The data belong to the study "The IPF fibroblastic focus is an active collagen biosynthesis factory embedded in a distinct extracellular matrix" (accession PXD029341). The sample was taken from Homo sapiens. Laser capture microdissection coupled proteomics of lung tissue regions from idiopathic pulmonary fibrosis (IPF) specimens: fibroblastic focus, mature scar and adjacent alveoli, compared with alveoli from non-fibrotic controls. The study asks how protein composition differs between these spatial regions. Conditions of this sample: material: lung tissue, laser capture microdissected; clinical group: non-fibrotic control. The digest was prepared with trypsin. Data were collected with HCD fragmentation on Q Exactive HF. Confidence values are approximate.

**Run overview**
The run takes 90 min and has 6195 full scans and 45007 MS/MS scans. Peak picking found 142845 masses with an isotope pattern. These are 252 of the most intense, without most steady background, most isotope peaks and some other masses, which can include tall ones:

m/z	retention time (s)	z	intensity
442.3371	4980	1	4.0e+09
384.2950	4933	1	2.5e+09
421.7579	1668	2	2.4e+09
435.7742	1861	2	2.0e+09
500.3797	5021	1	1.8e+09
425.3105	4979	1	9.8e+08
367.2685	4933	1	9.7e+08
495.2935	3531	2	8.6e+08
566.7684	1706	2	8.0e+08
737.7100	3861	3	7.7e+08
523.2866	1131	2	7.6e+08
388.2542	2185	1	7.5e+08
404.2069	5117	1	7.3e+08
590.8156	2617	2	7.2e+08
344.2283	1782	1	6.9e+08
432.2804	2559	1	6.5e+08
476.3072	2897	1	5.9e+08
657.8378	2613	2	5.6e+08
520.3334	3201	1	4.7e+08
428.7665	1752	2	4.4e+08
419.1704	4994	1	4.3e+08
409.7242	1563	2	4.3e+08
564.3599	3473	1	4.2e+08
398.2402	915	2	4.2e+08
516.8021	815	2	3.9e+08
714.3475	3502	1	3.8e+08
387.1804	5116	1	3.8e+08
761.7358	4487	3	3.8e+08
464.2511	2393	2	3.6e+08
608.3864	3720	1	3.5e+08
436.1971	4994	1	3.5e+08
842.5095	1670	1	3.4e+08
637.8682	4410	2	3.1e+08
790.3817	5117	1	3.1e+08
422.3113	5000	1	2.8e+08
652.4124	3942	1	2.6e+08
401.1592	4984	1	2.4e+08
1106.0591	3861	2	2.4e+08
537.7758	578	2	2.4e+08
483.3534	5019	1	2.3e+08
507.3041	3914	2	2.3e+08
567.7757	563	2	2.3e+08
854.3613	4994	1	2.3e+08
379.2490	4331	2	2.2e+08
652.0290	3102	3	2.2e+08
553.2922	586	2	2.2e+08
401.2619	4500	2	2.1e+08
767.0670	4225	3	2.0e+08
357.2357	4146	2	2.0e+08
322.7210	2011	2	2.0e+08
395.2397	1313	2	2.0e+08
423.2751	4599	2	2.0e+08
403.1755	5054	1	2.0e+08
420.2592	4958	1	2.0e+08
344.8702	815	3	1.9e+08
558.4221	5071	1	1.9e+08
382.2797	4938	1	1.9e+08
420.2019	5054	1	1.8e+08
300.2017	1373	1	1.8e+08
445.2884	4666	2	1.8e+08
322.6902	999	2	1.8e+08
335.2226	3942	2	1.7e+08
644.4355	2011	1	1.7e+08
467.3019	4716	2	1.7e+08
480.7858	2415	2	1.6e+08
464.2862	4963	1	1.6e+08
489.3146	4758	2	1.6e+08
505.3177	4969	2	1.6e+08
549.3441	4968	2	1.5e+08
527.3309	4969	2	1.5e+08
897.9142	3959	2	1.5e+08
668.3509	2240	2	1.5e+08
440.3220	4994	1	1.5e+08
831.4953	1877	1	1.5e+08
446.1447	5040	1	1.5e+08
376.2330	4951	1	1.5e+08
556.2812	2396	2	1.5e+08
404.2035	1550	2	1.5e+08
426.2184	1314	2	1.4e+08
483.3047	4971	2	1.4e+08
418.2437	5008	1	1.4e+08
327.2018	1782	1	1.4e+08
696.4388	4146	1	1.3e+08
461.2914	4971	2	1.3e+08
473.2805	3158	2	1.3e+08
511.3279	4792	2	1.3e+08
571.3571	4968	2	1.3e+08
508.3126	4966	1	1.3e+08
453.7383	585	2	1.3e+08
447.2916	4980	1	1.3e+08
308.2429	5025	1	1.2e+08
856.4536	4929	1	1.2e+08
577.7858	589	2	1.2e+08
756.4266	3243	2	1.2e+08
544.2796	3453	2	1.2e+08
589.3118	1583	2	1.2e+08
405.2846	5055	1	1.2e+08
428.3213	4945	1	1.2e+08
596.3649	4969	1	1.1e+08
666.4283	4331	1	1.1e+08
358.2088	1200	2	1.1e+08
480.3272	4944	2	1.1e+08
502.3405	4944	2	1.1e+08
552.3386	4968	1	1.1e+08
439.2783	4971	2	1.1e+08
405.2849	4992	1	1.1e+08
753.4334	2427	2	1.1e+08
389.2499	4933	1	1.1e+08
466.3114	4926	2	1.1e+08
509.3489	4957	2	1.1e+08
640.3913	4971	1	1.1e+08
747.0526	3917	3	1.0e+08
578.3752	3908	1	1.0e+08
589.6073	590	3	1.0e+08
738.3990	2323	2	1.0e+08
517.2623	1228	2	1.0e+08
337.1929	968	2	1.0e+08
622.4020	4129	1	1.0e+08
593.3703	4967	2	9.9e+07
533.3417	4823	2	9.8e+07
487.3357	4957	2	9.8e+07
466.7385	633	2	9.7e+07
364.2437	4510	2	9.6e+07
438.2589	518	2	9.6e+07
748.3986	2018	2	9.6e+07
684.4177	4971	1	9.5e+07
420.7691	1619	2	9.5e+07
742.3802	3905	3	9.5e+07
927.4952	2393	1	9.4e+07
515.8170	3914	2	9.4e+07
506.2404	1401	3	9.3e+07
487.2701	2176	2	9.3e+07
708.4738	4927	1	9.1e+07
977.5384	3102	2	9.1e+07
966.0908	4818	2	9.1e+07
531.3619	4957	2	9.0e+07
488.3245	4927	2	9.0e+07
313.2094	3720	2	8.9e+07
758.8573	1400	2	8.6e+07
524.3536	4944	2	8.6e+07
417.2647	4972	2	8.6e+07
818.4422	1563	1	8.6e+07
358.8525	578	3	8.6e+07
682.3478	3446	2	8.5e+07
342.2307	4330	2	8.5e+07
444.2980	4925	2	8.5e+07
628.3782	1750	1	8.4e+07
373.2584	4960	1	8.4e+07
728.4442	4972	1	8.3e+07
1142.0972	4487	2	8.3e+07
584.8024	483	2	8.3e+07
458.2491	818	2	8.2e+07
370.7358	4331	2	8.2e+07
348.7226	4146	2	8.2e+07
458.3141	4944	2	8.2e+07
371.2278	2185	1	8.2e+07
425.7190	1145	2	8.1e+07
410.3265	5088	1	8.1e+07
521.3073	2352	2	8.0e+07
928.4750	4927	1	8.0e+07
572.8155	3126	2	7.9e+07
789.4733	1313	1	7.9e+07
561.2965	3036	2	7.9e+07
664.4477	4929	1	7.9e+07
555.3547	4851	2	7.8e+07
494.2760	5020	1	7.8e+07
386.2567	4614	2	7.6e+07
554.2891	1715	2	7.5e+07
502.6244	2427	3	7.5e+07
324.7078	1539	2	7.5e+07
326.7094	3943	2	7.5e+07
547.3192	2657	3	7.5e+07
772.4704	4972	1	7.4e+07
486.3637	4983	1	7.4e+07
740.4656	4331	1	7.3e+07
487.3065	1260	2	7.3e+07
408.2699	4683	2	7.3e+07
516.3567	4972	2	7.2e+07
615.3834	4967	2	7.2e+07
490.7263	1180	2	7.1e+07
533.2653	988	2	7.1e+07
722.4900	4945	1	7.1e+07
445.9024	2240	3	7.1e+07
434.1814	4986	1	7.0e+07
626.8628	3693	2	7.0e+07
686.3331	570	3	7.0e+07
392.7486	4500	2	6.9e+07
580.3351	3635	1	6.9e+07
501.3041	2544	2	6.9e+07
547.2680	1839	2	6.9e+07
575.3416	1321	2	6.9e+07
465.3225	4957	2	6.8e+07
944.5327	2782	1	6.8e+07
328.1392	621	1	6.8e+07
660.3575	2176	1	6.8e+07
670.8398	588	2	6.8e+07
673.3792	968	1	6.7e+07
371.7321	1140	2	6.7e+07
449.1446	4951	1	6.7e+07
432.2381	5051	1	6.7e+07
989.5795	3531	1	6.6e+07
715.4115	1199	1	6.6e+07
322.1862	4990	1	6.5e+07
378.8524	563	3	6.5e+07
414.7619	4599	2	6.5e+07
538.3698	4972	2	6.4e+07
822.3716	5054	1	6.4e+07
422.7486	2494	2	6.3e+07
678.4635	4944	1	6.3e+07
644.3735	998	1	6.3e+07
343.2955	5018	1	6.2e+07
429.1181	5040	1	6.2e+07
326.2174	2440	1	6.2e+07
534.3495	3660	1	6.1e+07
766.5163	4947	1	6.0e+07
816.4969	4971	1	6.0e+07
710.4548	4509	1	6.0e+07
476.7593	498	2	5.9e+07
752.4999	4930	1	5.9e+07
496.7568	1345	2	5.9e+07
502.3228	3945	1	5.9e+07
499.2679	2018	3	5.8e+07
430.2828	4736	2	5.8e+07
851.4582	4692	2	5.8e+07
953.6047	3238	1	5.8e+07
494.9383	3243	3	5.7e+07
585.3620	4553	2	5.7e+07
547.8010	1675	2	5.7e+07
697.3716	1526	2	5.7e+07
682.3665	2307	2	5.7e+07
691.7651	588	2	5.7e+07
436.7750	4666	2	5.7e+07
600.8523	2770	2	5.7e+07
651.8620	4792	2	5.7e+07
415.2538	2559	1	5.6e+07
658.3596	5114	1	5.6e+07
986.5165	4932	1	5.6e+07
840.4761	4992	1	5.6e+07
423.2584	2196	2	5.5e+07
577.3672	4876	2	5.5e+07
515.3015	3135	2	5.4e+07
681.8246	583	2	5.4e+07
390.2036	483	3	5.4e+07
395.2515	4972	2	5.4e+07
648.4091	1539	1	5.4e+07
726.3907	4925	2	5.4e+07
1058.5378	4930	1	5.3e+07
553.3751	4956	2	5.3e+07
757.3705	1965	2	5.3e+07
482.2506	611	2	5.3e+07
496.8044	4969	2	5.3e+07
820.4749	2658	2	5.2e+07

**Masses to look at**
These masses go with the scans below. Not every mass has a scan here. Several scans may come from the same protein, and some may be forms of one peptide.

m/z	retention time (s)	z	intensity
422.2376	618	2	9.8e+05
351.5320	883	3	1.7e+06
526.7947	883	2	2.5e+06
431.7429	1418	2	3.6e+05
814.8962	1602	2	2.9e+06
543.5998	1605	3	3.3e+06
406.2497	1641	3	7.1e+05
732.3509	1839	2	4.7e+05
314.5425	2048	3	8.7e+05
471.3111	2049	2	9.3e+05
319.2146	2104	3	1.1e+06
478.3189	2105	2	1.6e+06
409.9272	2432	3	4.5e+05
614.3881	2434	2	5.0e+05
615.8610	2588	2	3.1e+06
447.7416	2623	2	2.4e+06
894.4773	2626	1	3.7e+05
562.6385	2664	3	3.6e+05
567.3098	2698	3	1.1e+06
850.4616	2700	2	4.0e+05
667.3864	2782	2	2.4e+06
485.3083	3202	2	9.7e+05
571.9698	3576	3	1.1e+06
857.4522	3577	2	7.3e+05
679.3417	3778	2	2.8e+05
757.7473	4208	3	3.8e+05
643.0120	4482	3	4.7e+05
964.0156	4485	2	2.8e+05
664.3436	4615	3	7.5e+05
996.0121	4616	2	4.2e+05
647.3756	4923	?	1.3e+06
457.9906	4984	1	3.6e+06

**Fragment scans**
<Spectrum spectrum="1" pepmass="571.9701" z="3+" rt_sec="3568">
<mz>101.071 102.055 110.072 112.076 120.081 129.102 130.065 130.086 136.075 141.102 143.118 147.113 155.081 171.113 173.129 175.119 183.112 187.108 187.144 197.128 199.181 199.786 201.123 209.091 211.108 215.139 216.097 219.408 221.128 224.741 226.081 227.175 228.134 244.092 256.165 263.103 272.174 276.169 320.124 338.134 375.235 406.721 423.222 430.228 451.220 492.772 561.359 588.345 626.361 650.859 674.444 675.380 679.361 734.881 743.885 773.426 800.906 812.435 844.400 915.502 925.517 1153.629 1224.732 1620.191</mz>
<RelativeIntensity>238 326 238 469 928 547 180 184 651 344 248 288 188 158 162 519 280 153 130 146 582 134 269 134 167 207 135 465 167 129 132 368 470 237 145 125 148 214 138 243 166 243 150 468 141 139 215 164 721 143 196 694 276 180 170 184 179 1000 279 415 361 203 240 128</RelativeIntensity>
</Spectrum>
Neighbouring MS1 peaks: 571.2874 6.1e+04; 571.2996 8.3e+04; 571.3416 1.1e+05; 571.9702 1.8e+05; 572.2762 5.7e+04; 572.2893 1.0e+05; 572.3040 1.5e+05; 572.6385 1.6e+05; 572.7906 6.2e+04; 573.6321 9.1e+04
Top hit: INEGFDLLHSGK(fo)SIR
Est. probability: 0.90
From: All-trans-retinol dehydrogenase [NAD(+)] ADH1B (ADH1B, P00325) (or a close relative)
Fragment ions:
ion	m/z
y(1)	175.119
y(3)	375.235
y(5)	588.345
y(6)	675.380
y(7)	812.435
y(7)^2	406.721
y(8)	925.517
y(10)	1153.629
y(11)^2	650.859
y(12)^2	679.361
y(13)^2	743.885
y(14)^2	800.906
b(2)	228.134
y(13)-H2O^2	734.881
b(2)-NH3	211.108
int GFD	320.124
imm. E	102.055
imm. H	110.072
imm. F	120.081

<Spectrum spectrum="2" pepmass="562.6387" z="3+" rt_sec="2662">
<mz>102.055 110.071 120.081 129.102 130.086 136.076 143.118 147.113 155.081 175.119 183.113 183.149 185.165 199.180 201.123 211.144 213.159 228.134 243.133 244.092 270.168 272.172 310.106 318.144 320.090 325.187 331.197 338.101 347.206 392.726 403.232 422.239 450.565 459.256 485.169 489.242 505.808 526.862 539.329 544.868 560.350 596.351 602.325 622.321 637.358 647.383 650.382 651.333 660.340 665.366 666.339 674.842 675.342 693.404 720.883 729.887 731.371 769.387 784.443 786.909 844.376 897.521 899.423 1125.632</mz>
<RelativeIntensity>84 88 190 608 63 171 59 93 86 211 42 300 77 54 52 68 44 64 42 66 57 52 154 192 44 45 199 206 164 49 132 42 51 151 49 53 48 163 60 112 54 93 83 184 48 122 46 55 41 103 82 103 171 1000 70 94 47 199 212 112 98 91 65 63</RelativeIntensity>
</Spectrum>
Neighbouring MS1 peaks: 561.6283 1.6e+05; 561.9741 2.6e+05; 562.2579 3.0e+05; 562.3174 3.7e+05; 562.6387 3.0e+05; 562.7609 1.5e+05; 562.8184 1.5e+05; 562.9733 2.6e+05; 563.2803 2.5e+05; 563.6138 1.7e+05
Compared with scan 1, this peptide measures about 27.99 Da lighter. The peaks in common include scan 1's b(2) and y(1). Shifted by that mass, divided by the ion's charge: that scan's y(5) to 560.350, y(6) to 647.383, y(7) to 784.443, y(7)^2 to 392.726, y(8) to 897.521.
Top hit: INEGFDLLHSGKSIR
Est. probability: 0.99
From: All-trans-retinol dehydrogenase [NAD(+)] ADH1B (ADH1B, P00325) (or a close relative)
Fragment ions:
ion	m/z
y(1)	175.119
y(5)	560.350
y(6)	647.383
y(7)	784.443
y(7)^2	392.726
y(8)	897.521
y(9)^2	505.808
y(10)	1125.632
y(12)^2	665.366
y(13)^2	729.887
y(14)^2	786.909
b(2)	228.134
y(13)-H2O^2	720.883
imm. E	102.055
imm. H	110.071
imm. F	120.081

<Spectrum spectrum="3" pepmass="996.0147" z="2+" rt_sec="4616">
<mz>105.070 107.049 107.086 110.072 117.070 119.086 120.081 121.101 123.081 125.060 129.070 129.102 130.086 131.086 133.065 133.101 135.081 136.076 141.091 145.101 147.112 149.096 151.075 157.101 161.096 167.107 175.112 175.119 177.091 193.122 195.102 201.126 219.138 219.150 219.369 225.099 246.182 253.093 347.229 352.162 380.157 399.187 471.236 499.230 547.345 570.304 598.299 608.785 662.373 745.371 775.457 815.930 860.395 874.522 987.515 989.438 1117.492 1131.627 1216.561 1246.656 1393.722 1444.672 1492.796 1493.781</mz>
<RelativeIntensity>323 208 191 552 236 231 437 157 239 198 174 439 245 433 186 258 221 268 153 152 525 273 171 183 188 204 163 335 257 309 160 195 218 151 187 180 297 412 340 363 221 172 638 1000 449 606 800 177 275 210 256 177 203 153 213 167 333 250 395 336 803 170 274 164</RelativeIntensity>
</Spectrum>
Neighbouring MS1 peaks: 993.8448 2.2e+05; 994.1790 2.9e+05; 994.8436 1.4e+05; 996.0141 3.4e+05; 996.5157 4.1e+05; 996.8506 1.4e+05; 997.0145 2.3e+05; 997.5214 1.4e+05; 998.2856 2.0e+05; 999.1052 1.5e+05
Top hit: FVDHVFDEQVIDSLTVK
Est. probability: 0.99
From: Dolichyl-diphosphooligosaccharide--protein glycosyltransferase subunit 1 (RPN1, P04843)
Fragment ions:
ion	m/z
y(1)	147.112
y(2)	246.182
y(3)	347.229
y(5)	547.345
y(6)	662.373
y(7)	775.457
y(8)	874.522
y(10)	1131.627
y(11)	1246.656
y(12)	1393.722
y(13)	1492.796
b(4)	499.230
b(5)	598.299
b(6)	745.371
b(7)	860.395
b(8)	989.438
b(9)	1117.492
b(10)	1216.561
b(10)^2	608.785
b(12)	1444.672
y(1)-H2O	129.102
y(1)-NH3	130.086
a(2)	219.150
a(4)	471.236
a(5)	570.304
int DH-CO	225.099
int DH	253.093
int VDH	352.162
imm. H	110.072
imm. F	120.081

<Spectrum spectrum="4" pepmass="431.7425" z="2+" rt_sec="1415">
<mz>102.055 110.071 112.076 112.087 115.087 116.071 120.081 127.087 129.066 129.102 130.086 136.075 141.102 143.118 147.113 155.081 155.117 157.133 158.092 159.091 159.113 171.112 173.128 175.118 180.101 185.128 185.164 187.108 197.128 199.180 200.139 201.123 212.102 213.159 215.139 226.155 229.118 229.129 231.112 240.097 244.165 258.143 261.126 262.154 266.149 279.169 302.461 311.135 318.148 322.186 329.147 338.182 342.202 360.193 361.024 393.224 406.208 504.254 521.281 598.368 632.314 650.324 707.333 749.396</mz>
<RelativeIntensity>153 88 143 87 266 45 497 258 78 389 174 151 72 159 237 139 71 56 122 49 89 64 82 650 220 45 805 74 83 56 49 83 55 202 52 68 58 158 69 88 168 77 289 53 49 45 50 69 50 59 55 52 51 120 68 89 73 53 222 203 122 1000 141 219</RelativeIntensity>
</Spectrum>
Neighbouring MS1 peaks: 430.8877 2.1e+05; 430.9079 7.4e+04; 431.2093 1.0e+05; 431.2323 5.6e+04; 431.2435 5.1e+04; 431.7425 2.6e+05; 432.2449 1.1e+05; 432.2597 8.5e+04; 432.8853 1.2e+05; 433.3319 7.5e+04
Top hit: LVEQAFR
Est. probability: 0.99
From: Forkhead box protein K1 (FOXK1, P85037) (or a close relative)
Fragment ions:
ion	m/z
y(1)	175.118
y(2)	322.186
y(3)	393.224
y(4)	521.281
y(5)	650.324
y(6)	749.396
b(2)	213.159
b(3)	342.202
y(1)-NH3	158.092
y(4)-NH3	504.254
y(5)-H2O	632.314
a(2)	185.164
int VE-CO	201.123
int VE	229.118
int EQA-H2O	311.135
int EQA	329.147
imm. E	102.055
imm. R-NH3	112.087
imm. F	120.081

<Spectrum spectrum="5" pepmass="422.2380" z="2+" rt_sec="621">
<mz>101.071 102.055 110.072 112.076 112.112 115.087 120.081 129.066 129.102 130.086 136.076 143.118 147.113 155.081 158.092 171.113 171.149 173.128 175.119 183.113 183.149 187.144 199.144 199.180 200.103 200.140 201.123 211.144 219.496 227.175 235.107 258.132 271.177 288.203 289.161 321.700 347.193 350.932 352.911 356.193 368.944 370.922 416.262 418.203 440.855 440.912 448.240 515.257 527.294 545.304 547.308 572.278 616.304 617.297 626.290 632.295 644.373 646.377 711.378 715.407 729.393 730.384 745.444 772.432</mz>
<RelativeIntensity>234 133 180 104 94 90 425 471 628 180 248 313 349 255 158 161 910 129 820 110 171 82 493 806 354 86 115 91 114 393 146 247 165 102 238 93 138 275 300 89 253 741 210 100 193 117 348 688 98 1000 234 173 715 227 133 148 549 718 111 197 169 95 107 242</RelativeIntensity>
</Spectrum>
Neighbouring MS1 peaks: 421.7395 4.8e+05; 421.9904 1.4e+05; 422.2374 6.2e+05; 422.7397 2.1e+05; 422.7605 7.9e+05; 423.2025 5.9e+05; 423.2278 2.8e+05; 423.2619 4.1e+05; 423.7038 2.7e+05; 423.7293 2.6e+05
Top hit: AGAVEQLR
Est. probability: 0.99
From: Signal recognition particle receptor subunit alpha (SRPRA, P08240)
Fragment ions:
ion	m/z
y(1)	175.119
y(2)	288.203
y(3)	416.262
y(4)	545.304
y(5)	644.373
y(6)	715.407
y(7)	772.432
b(2)	129.066
b(3)	200.103
y(1)-NH3	158.092
y(2)-NH3	271.177
y(4)-H2O	527.294
a(2)	101.071
imm. E	102.055
Likely co-fragmented peptide: VVVVTAEK [z=2] - y(1) 147.113, b(2) 199.144, y(3) 347.193, y(4) 448.240, y(5) 547.308, y(6) 646.377, y(7) 745.444

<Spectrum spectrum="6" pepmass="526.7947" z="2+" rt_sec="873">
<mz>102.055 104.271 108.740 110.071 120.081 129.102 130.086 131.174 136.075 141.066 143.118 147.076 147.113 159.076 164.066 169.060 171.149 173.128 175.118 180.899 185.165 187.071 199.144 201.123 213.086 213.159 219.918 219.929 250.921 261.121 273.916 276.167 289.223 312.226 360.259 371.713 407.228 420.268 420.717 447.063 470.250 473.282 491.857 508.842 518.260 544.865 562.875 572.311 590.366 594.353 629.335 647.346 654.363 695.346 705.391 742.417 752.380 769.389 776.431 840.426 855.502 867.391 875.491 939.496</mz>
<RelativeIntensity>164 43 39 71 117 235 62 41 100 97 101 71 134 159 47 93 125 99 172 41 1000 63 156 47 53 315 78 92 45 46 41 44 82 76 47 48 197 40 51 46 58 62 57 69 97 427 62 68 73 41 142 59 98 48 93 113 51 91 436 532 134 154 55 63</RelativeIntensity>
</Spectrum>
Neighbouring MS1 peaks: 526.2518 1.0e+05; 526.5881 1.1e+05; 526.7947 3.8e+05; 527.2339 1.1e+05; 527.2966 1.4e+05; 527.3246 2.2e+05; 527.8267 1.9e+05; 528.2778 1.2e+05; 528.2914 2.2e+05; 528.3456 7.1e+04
Top hit: LVADFM(ox)AK(me)K
Est. probability: 0.90
From: All-trans-retinol dehydrogenase [NAD(+)] ADH1B (ADH1B, P00325) (or a close relative)
Fragment ions:
ion	m/z
y(1)	147.113
y(2)	289.223
y(3)	360.259
y(5)	654.363
y(6)	769.389
y(7)	840.426
y(7)^2	420.717
y(8)	939.496
y(8)^2	470.250
b(2)	213.159
y(1)-H2O	129.102
y(1)-NH3	130.086
y(5)-CH4SO	590.366
y(6)-CH4SO	705.391
y(7)-CH4SO	776.431
y(8)-CH4SO	875.491
a(2)	185.165
imm. F	120.081

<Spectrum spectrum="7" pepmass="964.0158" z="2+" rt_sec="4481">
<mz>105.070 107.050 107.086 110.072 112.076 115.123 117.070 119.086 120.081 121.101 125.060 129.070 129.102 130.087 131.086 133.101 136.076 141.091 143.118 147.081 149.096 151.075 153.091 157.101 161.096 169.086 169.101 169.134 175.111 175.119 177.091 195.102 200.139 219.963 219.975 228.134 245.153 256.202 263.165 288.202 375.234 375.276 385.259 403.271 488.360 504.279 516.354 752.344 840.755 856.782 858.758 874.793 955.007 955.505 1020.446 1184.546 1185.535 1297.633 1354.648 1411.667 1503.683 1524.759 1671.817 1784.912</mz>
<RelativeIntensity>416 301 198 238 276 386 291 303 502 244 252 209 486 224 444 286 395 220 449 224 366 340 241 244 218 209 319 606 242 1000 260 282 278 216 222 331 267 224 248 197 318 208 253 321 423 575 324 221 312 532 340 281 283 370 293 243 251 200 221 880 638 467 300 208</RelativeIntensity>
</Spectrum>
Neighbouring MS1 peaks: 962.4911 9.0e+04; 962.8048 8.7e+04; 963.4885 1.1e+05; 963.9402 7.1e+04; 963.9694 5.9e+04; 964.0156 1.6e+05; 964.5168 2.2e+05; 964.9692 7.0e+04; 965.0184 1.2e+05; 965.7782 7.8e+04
Top hit: K(me)LFIGGLSFETTDESLR
Est. probability: 0.90
From: Heterogeneous nuclear ribonucleoprotein A1 (HNRNPA1, P09651) (or a close relative)
Fragment ions:
ion	m/z
y(1)	175.119
y(2)	288.202
y(3)	375.234
y(4)	504.279
y(10)	1184.546
y(11)	1297.633
y(12)	1354.648
y(13)	1411.667
y(14)	1524.759
y(15)	1671.817
y(16)	1784.912
b(2)	256.202
b(3)	403.271
b(4)	516.354
b(3)-H2O	385.259
a(1)	115.123
a(3)	375.276
a(4)	488.360
p-H2O^2	955.007
p-NH3^2	955.505
int IGG	228.134
imm. F	120.081

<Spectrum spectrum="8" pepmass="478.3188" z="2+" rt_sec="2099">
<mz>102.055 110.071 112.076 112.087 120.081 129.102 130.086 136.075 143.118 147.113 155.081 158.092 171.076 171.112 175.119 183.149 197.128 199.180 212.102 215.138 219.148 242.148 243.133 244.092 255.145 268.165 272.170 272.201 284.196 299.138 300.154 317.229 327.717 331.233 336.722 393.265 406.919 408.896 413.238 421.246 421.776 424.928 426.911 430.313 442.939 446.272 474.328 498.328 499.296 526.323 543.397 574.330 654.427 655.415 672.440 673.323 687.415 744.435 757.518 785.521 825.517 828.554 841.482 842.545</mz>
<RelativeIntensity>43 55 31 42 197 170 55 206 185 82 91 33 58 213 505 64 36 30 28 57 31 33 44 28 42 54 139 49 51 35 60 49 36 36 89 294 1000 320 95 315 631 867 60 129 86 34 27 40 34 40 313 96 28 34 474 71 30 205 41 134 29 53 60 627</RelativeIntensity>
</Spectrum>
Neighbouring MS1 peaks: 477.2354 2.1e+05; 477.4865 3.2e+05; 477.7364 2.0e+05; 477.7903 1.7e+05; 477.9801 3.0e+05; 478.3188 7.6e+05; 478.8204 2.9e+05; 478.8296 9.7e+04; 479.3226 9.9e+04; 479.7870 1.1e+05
Top hit: IGIEIIK(me)R
Est. probability: 0.90
From: 60 kDa heat shock protein, mitochondrial (HSPD1, P10809)
Fragment ions:
ion	m/z
y(1)	175.119
y(2)	317.229
y(3)	430.313
y(4)	543.397
y(4)^2	272.201
y(5)	672.440
y(5)^2	336.722
y(6)	785.521
y(6)^2	393.265
y(7)	842.545
y(7)^2	421.776
b(2)	171.112
b(3)	284.196
b(4)	413.238
b(5)	526.323
y(1)-NH3	158.092
y(5)-H2O	654.427
y(5)-NH3	655.415
y(5)-H2O^2	327.717
y(7)-NH3	825.517
a(2)	143.118
a(5)	498.328
int IE-CO	215.138
int IE	243.133
int GIE	300.154
imm. E	102.055
imm. R-NH3	112.087

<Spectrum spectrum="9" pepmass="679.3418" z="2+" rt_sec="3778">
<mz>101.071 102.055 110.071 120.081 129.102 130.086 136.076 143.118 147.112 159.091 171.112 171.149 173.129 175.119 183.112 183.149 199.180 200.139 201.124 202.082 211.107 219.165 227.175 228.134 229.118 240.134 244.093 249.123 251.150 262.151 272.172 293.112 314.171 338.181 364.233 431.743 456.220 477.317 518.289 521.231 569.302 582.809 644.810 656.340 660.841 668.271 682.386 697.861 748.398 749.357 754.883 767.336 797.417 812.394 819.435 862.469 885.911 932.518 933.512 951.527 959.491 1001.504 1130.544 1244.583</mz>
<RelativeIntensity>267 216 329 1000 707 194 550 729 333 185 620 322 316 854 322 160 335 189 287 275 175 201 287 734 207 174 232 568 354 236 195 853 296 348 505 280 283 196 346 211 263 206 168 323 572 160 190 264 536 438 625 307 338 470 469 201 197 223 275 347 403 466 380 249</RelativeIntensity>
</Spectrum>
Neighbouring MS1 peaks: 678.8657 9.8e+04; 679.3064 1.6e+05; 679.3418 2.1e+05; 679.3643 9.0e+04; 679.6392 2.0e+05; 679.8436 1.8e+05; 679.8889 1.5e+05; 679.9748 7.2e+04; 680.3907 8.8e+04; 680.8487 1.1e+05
Against scan 1, the neutral mass is about 356.22 Da lighter. Shared peaks include that scan's b(2). Moved by the same mass: that scan's y(7) to 456.220 (y(4) here), y(8) to 569.302 (y(5) here), y(10) to 797.417 (y(7) here).
Top hit: INEGFDLLHS(fo)GK
Est. probability: 0.80
Other candidates: INEGFDLLHSGK(fo), probability 0.05; another sequence or form, probability 0.15
Positional isomers that this scan does not fully resolve.
From: All-trans-retinol dehydrogenase [NAD(+)] ADH1B (ADH1B, P00325) (or a close relative)
Fragment ions (top candidate):
ion	m/z
y(1)	147.112
y(4)	456.220
y(5)	569.302
y(6)	682.386
y(7)	797.417
y(9)	1001.504
y(10)	1130.544
y(11)	1244.583
b(2)	228.134
y(1)-H2O	129.102
y(1)-NH3	130.086
b(2)-NH3	211.107
a(2)	200.139
int LLH	364.233
imm. E	102.055
imm. H	110.071
imm. F	120.081

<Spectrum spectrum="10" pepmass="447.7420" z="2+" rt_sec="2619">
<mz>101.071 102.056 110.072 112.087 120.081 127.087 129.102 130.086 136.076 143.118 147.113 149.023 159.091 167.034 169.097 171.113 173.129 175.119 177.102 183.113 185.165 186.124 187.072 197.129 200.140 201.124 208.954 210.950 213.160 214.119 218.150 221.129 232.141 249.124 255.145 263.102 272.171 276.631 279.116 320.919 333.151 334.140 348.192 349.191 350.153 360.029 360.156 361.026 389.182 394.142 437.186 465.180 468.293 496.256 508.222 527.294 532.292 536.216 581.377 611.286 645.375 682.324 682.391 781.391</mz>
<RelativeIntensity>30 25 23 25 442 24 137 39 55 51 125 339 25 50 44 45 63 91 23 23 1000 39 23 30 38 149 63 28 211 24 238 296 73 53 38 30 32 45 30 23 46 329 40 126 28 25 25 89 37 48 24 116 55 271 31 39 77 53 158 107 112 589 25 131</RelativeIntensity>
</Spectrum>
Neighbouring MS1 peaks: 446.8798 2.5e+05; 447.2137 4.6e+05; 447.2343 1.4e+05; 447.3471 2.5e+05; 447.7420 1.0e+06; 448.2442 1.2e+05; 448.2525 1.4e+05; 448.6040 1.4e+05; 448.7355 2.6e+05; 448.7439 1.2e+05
Against scan 6, this peptide measures about 158.11 Da lighter. Shared peaks include scan 6's b(2) and y(1). Shifted by that mass: scan 6's y(5) to 496.256 (y(4) here), y(6) to 611.286 (y(5) here), y(7) to 682.324 (y(6) here), y(8) to 781.391 (y(7) here).
Top hit: LVADFMAK
Est. probability: 0.99
From: All-trans-retinol dehydrogenase [NAD(+)] ADH1B (ADH1B, P00325) (or a close relative)
Fragment ions:
ion	m/z
y(1)	147.113
y(2)	218.150
y(3)	349.191
y(4)	496.256
y(5)	611.286
y(6)	682.324
y(7)	781.391
b(2)	213.160
y(1)-H2O	129.102
y(1)-NH3	130.086
y(2)-H2O	200.140
y(2)-NH3	201.124
y(6)-NH3^2	333.151
a(2)	185.165
int VA-CO	143.118
int VA	171.113
int AD	187.072
int DF	263.102
int FM	279.116
int ADF	334.140
int FMA	350.153
int DFM	394.142
int ADFM	465.180
imm. F	120.081

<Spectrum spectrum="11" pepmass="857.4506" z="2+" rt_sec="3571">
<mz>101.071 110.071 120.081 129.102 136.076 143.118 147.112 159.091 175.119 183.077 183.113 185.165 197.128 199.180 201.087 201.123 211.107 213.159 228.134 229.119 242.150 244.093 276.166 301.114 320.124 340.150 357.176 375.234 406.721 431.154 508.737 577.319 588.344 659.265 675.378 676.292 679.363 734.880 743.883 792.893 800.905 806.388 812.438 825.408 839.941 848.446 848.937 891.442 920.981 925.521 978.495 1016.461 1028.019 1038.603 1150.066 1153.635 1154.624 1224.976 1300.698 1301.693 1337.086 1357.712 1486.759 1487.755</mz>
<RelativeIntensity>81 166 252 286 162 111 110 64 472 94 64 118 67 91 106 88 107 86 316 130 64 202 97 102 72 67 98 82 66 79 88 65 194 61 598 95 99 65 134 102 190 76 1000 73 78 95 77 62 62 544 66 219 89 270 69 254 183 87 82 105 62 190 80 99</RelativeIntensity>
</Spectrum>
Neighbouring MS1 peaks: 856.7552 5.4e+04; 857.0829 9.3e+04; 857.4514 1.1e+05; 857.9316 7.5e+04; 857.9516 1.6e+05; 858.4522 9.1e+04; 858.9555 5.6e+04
Same neutral mass as scan 1, in a different charge state and at about the same time. Shared peaks include that scan's y(6), y(7), y(7)^2, y(8), y(10), y(12)^2, y(13)^2 and y(14)^2.
Top hit: INEGFDLLHSGK(fo)SIR
Est. probability: 0.90
From: All-trans-retinol dehydrogenase [NAD(+)] ADH1B (ADH1B, P00325) (or a close relative)
Fragment ions:
ion	m/z
y(1)	175.119
y(3)	375.234
y(5)	588.344
y(6)	675.378
y(7)	812.438
y(7)^2	406.721
y(8)	925.521
y(9)	1038.603
y(10)	1153.635
y(10)^2	577.319
y(11)	1300.698
y(12)	1357.712
y(12)^2	679.363
y(13)	1486.759
y(13)^2	743.883
y(14)^2	800.905
b(2)	228.134
b(3)	357.176
b(6)	676.292
y(13)-H2O^2	734.880
b(2)-NH3	211.107
b(3)-NH3	340.150
b(6)-NH3	659.265
p-H2O^2	848.446
p-NH3^2	848.937
int SI-H2O	183.113
int SI	201.123
int DL	229.119
int NE	244.093
int NEG	301.114
int GFD	320.124
imm. H	110.071
imm. F	120.081
y(11) 13C	1301.693
y(13) 13C	1487.755

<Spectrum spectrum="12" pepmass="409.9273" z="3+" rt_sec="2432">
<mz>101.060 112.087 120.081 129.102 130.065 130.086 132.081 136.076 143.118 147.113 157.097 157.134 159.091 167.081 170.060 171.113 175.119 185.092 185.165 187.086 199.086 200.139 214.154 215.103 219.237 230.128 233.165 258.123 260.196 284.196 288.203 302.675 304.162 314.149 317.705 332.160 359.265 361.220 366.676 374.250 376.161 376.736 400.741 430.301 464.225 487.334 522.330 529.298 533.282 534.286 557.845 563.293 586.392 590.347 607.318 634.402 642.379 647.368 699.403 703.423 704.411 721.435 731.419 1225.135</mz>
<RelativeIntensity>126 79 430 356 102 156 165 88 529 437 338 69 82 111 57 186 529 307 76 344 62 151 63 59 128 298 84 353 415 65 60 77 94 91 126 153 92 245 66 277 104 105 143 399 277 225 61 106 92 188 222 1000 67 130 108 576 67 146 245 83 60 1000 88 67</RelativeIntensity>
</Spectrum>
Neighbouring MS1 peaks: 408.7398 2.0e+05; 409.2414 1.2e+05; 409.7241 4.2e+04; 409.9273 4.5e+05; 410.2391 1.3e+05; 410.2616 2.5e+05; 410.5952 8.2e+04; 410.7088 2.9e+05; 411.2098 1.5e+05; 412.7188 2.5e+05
Top hit: LAK(me)LSDGVAVLK
Est. probability: 0.75
Other candidates: LAKLSD(me)GVAVLK, probability 0.10; another sequence or form, probability 0.15
Positional isomers that this scan does not fully resolve.
From: 60 kDa heat shock protein, mitochondrial (HSPD1, P10809)
Fragment ions (top candidate):
ion	m/z
y(1)	147.113
y(2)	260.196
y(3)	359.265
y(4)	430.301
y(6)	586.392
y(10)^2	522.330
y(11)^2	557.845
b(6)	642.379
b(7)	699.403
y(1)-H2O	129.102
y(1)-NH3	130.086
a(2)	157.134

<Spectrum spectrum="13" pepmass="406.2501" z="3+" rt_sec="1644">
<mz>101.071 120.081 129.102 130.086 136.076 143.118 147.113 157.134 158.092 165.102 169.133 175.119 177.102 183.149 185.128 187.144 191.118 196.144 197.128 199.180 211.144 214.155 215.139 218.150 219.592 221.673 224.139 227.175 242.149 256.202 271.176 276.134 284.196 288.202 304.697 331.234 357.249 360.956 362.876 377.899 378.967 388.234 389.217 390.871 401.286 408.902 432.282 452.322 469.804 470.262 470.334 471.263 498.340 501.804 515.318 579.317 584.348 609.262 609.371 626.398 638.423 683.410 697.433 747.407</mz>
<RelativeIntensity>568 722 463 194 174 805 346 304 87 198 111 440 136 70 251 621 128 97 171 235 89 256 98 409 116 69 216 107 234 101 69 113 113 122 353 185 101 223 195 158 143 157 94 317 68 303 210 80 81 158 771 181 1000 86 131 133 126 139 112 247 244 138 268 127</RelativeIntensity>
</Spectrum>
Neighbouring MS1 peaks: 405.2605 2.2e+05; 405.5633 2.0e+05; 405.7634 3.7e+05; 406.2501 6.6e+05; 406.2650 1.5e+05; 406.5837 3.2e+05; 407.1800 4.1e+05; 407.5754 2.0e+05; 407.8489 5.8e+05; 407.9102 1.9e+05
Top hit: TLK(me)IPAM(ox)TIAK
Est. probability: 0.90
From: 60 kDa heat shock protein, mitochondrial (HSPD1, P10809)
Fragment ions:
ion	m/z
y(1)	147.113
y(2)	218.150
y(3)	331.234
y(4)	432.282
y(5)	579.317
y(7)	747.407
y(9)^2	501.804
b(2)	215.139
b(3)	357.249
b(4)	470.334
b(5)^2	284.196
b(6)	638.423
y(1)-H2O	129.102
y(1)-NH3	130.086
y(5)-CH4SO	515.318
y(7)-CH4SO	683.410
y(9)-CH4SO^2	469.804
b(2)-H2O	197.128
b(4)-H2O	452.322
a(2)	187.144

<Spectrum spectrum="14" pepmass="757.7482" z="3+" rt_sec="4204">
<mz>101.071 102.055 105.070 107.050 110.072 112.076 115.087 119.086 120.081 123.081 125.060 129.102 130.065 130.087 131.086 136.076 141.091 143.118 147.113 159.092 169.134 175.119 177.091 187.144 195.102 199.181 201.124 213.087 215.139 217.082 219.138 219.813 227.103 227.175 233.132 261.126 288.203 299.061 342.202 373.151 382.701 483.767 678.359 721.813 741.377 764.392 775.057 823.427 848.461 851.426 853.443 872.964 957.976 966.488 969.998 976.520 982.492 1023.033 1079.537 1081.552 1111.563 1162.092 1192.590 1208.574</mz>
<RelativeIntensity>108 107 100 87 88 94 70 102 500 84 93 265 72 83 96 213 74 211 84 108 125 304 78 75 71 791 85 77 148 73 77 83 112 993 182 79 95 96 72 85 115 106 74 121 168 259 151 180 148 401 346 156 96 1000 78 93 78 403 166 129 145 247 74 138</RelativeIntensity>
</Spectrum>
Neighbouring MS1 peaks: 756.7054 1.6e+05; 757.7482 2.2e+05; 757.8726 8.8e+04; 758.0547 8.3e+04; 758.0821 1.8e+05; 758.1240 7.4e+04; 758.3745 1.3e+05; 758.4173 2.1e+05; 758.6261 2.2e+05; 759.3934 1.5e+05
Top hit: IILPEGAK(me)NIEIDSPYEISR
Est. probability: 0.35
Other candidates: another sequence or form, probability 0.65
From: Dolichyl-diphosphooligosaccharide--protein glycosyltransferase subunit 1 (RPN1, P04843), if the peptide is right
Fragment ions:
ion	m/z
y(1)	175.119
y(6)	764.392
y(6)^2	382.701
y(7)	851.426
y(9)	1079.537
y(10)	1208.574
y(15)^2	853.443
y(17)^2	966.488
y(18)^2	1023.033
b(2)	227.175
y(17)-NH3^2	957.976
a(2)	199.181
int IS	201.124
int PE	227.103
imm. E	102.055
imm. Y	136.076

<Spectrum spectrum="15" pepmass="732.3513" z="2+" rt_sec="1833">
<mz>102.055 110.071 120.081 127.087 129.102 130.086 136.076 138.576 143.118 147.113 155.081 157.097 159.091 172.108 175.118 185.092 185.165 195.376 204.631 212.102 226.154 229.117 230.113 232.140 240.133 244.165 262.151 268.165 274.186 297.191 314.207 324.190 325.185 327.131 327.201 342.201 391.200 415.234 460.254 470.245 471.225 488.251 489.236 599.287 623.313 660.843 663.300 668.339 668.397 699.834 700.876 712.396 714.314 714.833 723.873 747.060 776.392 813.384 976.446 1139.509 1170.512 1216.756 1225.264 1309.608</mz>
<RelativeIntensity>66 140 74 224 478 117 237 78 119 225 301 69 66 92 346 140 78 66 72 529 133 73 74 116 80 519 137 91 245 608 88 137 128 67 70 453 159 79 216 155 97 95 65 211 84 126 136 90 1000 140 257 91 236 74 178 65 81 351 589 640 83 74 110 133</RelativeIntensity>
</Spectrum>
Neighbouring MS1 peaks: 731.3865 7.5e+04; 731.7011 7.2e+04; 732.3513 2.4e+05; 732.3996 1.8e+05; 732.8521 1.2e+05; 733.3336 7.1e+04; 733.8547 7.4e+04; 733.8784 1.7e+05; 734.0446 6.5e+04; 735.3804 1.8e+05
Top hit: GPGLYYVDEHGTR
Est. probability: 0.99
From: Proteasome subunit beta type-8 (PSMB8, P28062)
Fragment ions:
ion	m/z
y(1)	175.118
y(4)	470.245
y(5)	599.287
y(6)	714.314
y(7)	813.384
y(8)	976.446
y(9)	1139.509
y(11)	1309.608
b(2)	155.081
b(3)	212.102
b(4)	325.185
b(5)	488.251
b(11)-H2O	1170.512
a(2)	127.087
a(4)	297.191
a(5)	460.254
int PGL	268.165
imm. E	102.055
imm. H	110.071
imm. Y	136.076

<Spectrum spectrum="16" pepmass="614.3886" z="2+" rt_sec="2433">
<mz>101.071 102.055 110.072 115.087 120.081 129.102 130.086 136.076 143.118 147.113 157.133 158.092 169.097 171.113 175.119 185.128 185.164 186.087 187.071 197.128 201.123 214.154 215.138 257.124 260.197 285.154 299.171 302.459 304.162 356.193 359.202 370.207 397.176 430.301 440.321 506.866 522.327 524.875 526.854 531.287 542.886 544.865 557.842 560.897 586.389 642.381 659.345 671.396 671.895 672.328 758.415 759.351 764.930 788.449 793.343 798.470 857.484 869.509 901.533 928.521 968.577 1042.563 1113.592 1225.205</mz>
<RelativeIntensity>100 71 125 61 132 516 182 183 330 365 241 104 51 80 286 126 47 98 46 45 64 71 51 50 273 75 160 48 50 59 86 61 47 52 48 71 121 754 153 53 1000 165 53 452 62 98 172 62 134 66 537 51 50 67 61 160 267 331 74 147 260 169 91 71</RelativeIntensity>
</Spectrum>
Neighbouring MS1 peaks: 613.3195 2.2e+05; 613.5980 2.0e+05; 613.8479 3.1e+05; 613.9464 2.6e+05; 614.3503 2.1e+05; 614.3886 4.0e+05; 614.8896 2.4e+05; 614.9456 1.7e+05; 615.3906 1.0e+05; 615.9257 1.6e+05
Top hit: LAK(me)LSDGVAVLK
Est. probability: 0.90
From: 60 kDa heat shock protein, mitochondrial (HSPD1, P10809)
Fragment ions:
ion	m/z
y(1)	147.113
y(2)	260.197
y(4)	430.301
y(6)	586.389
y(8)	788.449
y(9)	901.533
y(10)^2	522.327
y(11)^2	557.842
b(2)	185.128
b(4)	440.321
b(6)	642.381
b(8)	798.470
b(9)	869.509
b(10)	968.577
y(1)-H2O	129.102
y(1)-NH3	130.086
a(2)	157.133

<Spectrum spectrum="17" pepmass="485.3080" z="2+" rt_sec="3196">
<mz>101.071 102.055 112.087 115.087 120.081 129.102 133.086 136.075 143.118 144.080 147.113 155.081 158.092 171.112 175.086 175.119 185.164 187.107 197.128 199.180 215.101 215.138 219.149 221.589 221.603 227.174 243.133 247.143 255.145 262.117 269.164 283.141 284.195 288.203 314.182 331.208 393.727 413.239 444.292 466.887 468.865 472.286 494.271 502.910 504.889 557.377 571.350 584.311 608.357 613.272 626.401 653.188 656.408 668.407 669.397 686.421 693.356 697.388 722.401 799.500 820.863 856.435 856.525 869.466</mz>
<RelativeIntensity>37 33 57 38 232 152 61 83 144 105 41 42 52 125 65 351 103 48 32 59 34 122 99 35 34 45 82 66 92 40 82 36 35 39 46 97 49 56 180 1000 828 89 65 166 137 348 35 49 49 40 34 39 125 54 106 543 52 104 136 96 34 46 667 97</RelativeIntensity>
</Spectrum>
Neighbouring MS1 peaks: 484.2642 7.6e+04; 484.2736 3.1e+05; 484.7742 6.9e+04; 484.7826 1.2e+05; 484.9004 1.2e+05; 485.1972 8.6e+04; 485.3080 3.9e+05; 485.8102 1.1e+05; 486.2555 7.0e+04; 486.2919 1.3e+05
Against scan 8, this peptide measures about 13.98 Da heavier. The peaks in common include that scan's b(2), b(3), b(4) and y(1). Moved by the same mass: that scan's y(2) to 331.208, y(3) to 444.292, y(4) to 557.377, y(5) to 686.421, y(6) to 799.500.
Top hit: IGIEIIK(fo)R
Est. probability: 0.90
From: 60 kDa heat shock protein, mitochondrial (HSPD1, P10809)
Fragment ions:
ion	m/z
y(1)	175.119
y(2)	331.208
y(3)	444.292
y(4)	557.377
y(5)	686.421
y(6)	799.500
y(7)	856.525
b(2)	171.112
b(3)	284.195
b(4)	413.239
y(1)-NH3	158.092
y(2)-NH3	314.182
y(5)-H2O	668.407
y(5)-NH3	669.397
a(2)	143.118
imm. E	102.055
imm. R-NH3	112.087

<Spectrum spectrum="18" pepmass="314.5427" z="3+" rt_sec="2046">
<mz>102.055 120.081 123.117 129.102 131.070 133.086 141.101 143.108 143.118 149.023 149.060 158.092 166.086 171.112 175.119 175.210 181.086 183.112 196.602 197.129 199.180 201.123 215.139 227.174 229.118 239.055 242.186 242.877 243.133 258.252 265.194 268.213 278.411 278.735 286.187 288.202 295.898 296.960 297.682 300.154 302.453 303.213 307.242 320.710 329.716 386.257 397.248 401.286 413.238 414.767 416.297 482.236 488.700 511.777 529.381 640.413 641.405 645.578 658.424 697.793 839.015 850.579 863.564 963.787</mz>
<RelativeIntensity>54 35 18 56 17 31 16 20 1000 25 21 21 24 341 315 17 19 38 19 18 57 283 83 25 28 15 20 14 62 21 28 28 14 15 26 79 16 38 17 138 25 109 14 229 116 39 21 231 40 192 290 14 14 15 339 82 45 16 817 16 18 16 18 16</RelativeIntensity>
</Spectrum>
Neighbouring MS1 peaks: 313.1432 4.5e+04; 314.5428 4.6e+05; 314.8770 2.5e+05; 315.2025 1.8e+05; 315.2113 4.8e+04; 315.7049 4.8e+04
Compared with scan 8, this peptide measures about 14.02 Da lighter. The peaks in common include scan 8's b(2), b(4) and y(1). Moved by the same mass, divided by the ion's charge: that scan's y(2) to 303.213, y(3) to 416.297, y(4) to 529.381, y(4)^2 to 265.194, y(5) to 658.424.
Top hit: IGIEIIKR
Est. probability: 0.99
From: 60 kDa heat shock protein, mitochondrial (HSPD1, P10809)
Fragment ions:
ion	m/z
y(1)	175.119
y(2)	303.213
y(3)	416.297
y(4)	529.381
y(4)^2	265.194
y(5)	658.424
y(5)^2	329.716
y(6)^2	386.257
y(7)^2	414.767
b(2)	171.112
b(4)	413.238
y(1)-NH3	158.092
y(2)-NH3	286.187
y(5)-H2O	640.413
y(5)-H2O^2	320.710
a(2)	143.118
int II-CO	199.180
int IE-CO	215.139
int II	227.174
int IK	242.186
int IE	243.133
int GIE	300.154
imm. E	102.055

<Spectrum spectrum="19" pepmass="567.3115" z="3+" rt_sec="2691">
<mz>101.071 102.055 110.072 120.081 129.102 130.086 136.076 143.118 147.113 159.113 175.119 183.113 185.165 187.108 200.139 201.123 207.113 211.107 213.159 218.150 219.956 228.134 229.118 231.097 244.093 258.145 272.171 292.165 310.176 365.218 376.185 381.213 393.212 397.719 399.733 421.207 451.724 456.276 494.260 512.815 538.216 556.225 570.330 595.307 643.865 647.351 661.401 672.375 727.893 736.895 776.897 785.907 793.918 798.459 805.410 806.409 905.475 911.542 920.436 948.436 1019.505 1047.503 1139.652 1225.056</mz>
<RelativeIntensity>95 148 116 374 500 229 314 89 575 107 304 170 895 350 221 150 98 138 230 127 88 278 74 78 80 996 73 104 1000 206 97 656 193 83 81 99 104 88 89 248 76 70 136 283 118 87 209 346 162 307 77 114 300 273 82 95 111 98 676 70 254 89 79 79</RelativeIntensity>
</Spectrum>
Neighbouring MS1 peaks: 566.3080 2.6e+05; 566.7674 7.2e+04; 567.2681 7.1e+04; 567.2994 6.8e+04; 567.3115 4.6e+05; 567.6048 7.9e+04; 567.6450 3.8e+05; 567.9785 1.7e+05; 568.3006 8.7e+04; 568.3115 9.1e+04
Compared with scan 2, the neutral mass is about 14.02 Da heavier. Recurring here: that scan's b(2) and y(1). Shifted by that mass, divided by the ion's charge: that scan's y(6) to 661.401, y(7) to 798.459, y(7)^2 to 399.733, y(8) to 911.542, y(9)^2 to 512.815.
Top hit: INEGFDLLHSGK(me)SIR
Est. probability: 0.85
Other candidates: another sequence or form, probability 0.15
From: All-trans-retinol dehydrogenase [NAD(+)] ADH1B (ADH1B, P00325) (or a close relative)
Fragment ions:
ion	m/z
y(1)	175.119
y(6)	661.401
y(7)	798.459
y(7)^2	399.733
y(8)	911.542
y(8)^2	456.276
y(9)^2	512.815
y(10)	1139.652
y(10)^2	570.330
y(11)^2	643.865
y(12)^2	672.375
y(13)^2	736.895
y(14)^2	793.918
b(2)	228.134
y(13)-H2O^2	727.893
b(2)-NH3	211.107
a(2)	200.139
int FDL	376.185
imm. E	102.055
imm. H	110.072
imm. F	120.081

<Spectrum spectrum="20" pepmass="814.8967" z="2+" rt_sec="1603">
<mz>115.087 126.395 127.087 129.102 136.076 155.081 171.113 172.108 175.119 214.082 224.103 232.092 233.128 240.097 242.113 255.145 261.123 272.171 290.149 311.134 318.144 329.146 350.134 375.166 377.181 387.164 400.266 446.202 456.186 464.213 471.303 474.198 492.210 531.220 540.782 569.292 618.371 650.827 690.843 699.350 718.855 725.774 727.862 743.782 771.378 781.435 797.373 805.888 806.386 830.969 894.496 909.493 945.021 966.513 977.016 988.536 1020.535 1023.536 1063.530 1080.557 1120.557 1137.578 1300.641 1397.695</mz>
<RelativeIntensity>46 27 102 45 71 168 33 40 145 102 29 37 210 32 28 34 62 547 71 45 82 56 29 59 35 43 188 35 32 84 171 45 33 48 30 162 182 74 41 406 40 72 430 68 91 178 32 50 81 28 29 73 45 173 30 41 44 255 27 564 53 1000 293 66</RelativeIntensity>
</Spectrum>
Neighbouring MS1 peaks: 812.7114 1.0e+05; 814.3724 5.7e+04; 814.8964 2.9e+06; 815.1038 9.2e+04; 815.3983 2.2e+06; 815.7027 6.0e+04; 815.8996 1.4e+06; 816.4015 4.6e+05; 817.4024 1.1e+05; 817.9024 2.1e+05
Top hit: SSGPYGGGGQYFAKPR
Est. probability: 0.99
From: Heterogeneous nuclear ribonucleoprotein A1 (HNRNPA1, P09651)
Fragment ions:
ion	m/z
y(1)	175.119
y(2)	272.171
y(3)	400.266
y(4)	471.303
y(5)	618.371
y(6)	781.435
y(7)	909.493
y(8)	966.513
y(9)	1023.536
y(10)	1080.557
y(10)^2	540.782
y(11)	1137.578
y(11)^2	569.292
y(12)	1300.641
y(12)^2	650.827
y(13)	1397.695
y(13)^2	699.350
y(14)^2	727.862
y(15)^2	771.378
b(3)	232.092
b(4)	329.146
b(5)	492.210
y(2)-NH3	255.145
y(10)-NH3	1063.530
y(11)-NH3	1120.557
y(13)-NH3^2	690.843
b(3)-H2O	214.082
b(4)-H2O	311.134
b(5)-H2O	474.198
b(6)-H2O	531.220
a(5)	464.213
p-H2O^2	805.888
p-NH3^2	806.386
int GP-CO	127.087
int GP	155.081
int SGP-H2O	224.103
int PY-CO	233.128
int SGP	242.113
int PY	261.123
int GPY	318.144
int GPYG	375.166
imm. Y	136.076

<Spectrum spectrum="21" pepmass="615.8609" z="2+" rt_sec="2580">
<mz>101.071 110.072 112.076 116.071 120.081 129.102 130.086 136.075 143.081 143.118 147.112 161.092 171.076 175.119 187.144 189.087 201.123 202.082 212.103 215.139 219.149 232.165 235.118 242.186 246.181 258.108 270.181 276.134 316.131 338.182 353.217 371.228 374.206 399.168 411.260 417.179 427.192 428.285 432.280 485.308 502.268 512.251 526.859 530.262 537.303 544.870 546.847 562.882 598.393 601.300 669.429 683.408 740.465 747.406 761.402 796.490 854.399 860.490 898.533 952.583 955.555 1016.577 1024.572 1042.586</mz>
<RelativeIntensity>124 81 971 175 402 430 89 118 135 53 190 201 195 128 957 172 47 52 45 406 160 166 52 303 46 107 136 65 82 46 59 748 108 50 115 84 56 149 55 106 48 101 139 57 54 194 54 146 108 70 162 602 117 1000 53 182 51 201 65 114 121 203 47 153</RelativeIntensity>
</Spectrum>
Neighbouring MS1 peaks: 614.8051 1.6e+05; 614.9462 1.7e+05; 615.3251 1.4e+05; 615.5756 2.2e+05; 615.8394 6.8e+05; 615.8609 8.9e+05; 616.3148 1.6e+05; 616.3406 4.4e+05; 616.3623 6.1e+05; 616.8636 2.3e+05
Against scan 13, the neutral mass is about 13.98 Da heavier. Recurring here: scan 13's b(2), y(1), y(4) and y(7). Moved by the same mass: that scan's b(3) to 371.228.
Top hit: TLK(fo)IPAM(ox)TIAK
Est. probability: 0.75
Other candidates: TLK(fo)IP(ox)AMTIAK, probability 0.15
Positional isomers that this scan does not fully resolve.
From: 60 kDa heat shock protein, mitochondrial (HSPD1, P10809)
Fragment ions (top candidate):
ion	m/z
y(1)	147.112
y(4)	432.280
y(7)	747.406
y(7)^2	374.206
y(8)	860.490
y(9)	1016.577
b(2)	215.139
b(3)	371.228
y(1)-H2O	129.102
y(1)-NH3	130.086
y(2)-NH3	201.123
y(7)-CH4SO	683.408
y(8)-CH4SO	796.490
y(9)-CH4SO	952.583
b(3)-H2O	353.217
a(2)	187.144
int PAM(ox)	316.131
int PAM(ox)T	417.179
int PAM(ox)TI	530.262
int PAM(ox)TIA	601.300

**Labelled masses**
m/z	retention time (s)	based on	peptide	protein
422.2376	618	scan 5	AGAVEQLR	SRPRA
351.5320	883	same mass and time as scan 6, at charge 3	LVADFM(ox)AK(me)K	ADH1B (or a close relative)
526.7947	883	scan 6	LVADFM(ox)AK(me)K	ADH1B (or a close relative)
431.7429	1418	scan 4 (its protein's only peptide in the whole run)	LVEQAFR	FOXK1 (or a close relative) (rests on one peptide)
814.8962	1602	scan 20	SSGPYGGGGQYFAKPR	HNRNPA1
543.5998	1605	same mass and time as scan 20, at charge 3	SSGPYGGGGQYFAKPR	HNRNPA1
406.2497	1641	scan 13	TLK(me)IPAM(ox)TIAK	HSPD1
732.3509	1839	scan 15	GPGLYYVDEHGTR	PSMB8
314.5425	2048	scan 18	IGIEIIKR	HSPD1
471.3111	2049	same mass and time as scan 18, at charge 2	IGIEIIKR	HSPD1
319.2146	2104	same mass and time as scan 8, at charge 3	IGIEIIK(me)R	HSPD1
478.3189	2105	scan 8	IGIEIIK(me)R	HSPD1
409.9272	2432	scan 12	LAK(me)LSDGVAVLK (site uncertain)	HSPD1
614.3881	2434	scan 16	LAK(me)LSDGVAVLK	HSPD1
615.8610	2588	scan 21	TLK(fo)IPAM(ox)TIAK (site uncertain)	HSPD1
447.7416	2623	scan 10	LVADFMAK	ADH1B (or a close relative)
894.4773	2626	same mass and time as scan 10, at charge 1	LVADFMAK	ADH1B (or a close relative)
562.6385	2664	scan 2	INEGFDLLHSGKSIR	ADH1B (or a close relative)
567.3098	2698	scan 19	INEGFDLLHSGK(me)SIR	ADH1B (or a close relative)
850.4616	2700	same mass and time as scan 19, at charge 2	INEGFDLLHSGK(me)SIR	ADH1B (or a close relative)
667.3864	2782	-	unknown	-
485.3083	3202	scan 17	IGIEIIK(fo)R	HSPD1
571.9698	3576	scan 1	INEGFDLLHSGK(fo)SIR	ADH1B (or a close relative)
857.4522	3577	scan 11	INEGFDLLHSGK(fo)SIR	ADH1B (or a close relative)
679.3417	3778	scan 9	INEGFDLLHS(fo)GK (site uncertain)	ADH1B (or a close relative)
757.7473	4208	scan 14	IILPEGAK(me)NIEIDSPYEISR (only a guess)	RPN1, if the peptide is right
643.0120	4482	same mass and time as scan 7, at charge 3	K(me)LFIGGLSFETTDESLR	HNRNPA1 (or a close relative)
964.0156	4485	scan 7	K(me)LFIGGLSFETTDESLR	HNRNPA1 (or a close relative)
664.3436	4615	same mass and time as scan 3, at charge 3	FVDHVFDEQVIDSLTVK	RPN1
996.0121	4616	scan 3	FVDHVFDEQVIDSLTVK	RPN1
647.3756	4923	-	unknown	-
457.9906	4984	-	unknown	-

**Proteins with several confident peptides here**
- Scans 1, 2, 6, 9, 10, 11 and 19: 4 peptides of All-trans-retinol dehydrogenase [NAD(+)] ADH1B (ADH1B, P00325). These scans cover residues 332-340 and 356-370 of its 375 residues. Each could also come from a close relative.
- Scans 7 and 20: 2 peptides of Heterogeneous nuclear ribonucleoprotein A1 (HNRNPA1, P09651). These scans cover residues 15-31 and 337-352 of its 372 residues. 1 of the peptides could also come from a close relative.
- Scans 8, 12, 13, 16, 17, 18 and 21: 3 peptides of 60 kDa heat shock protein, mitochondrial (HSPD1, P10809). These scans cover residues 394-405 and 463-481 of its 573 residues.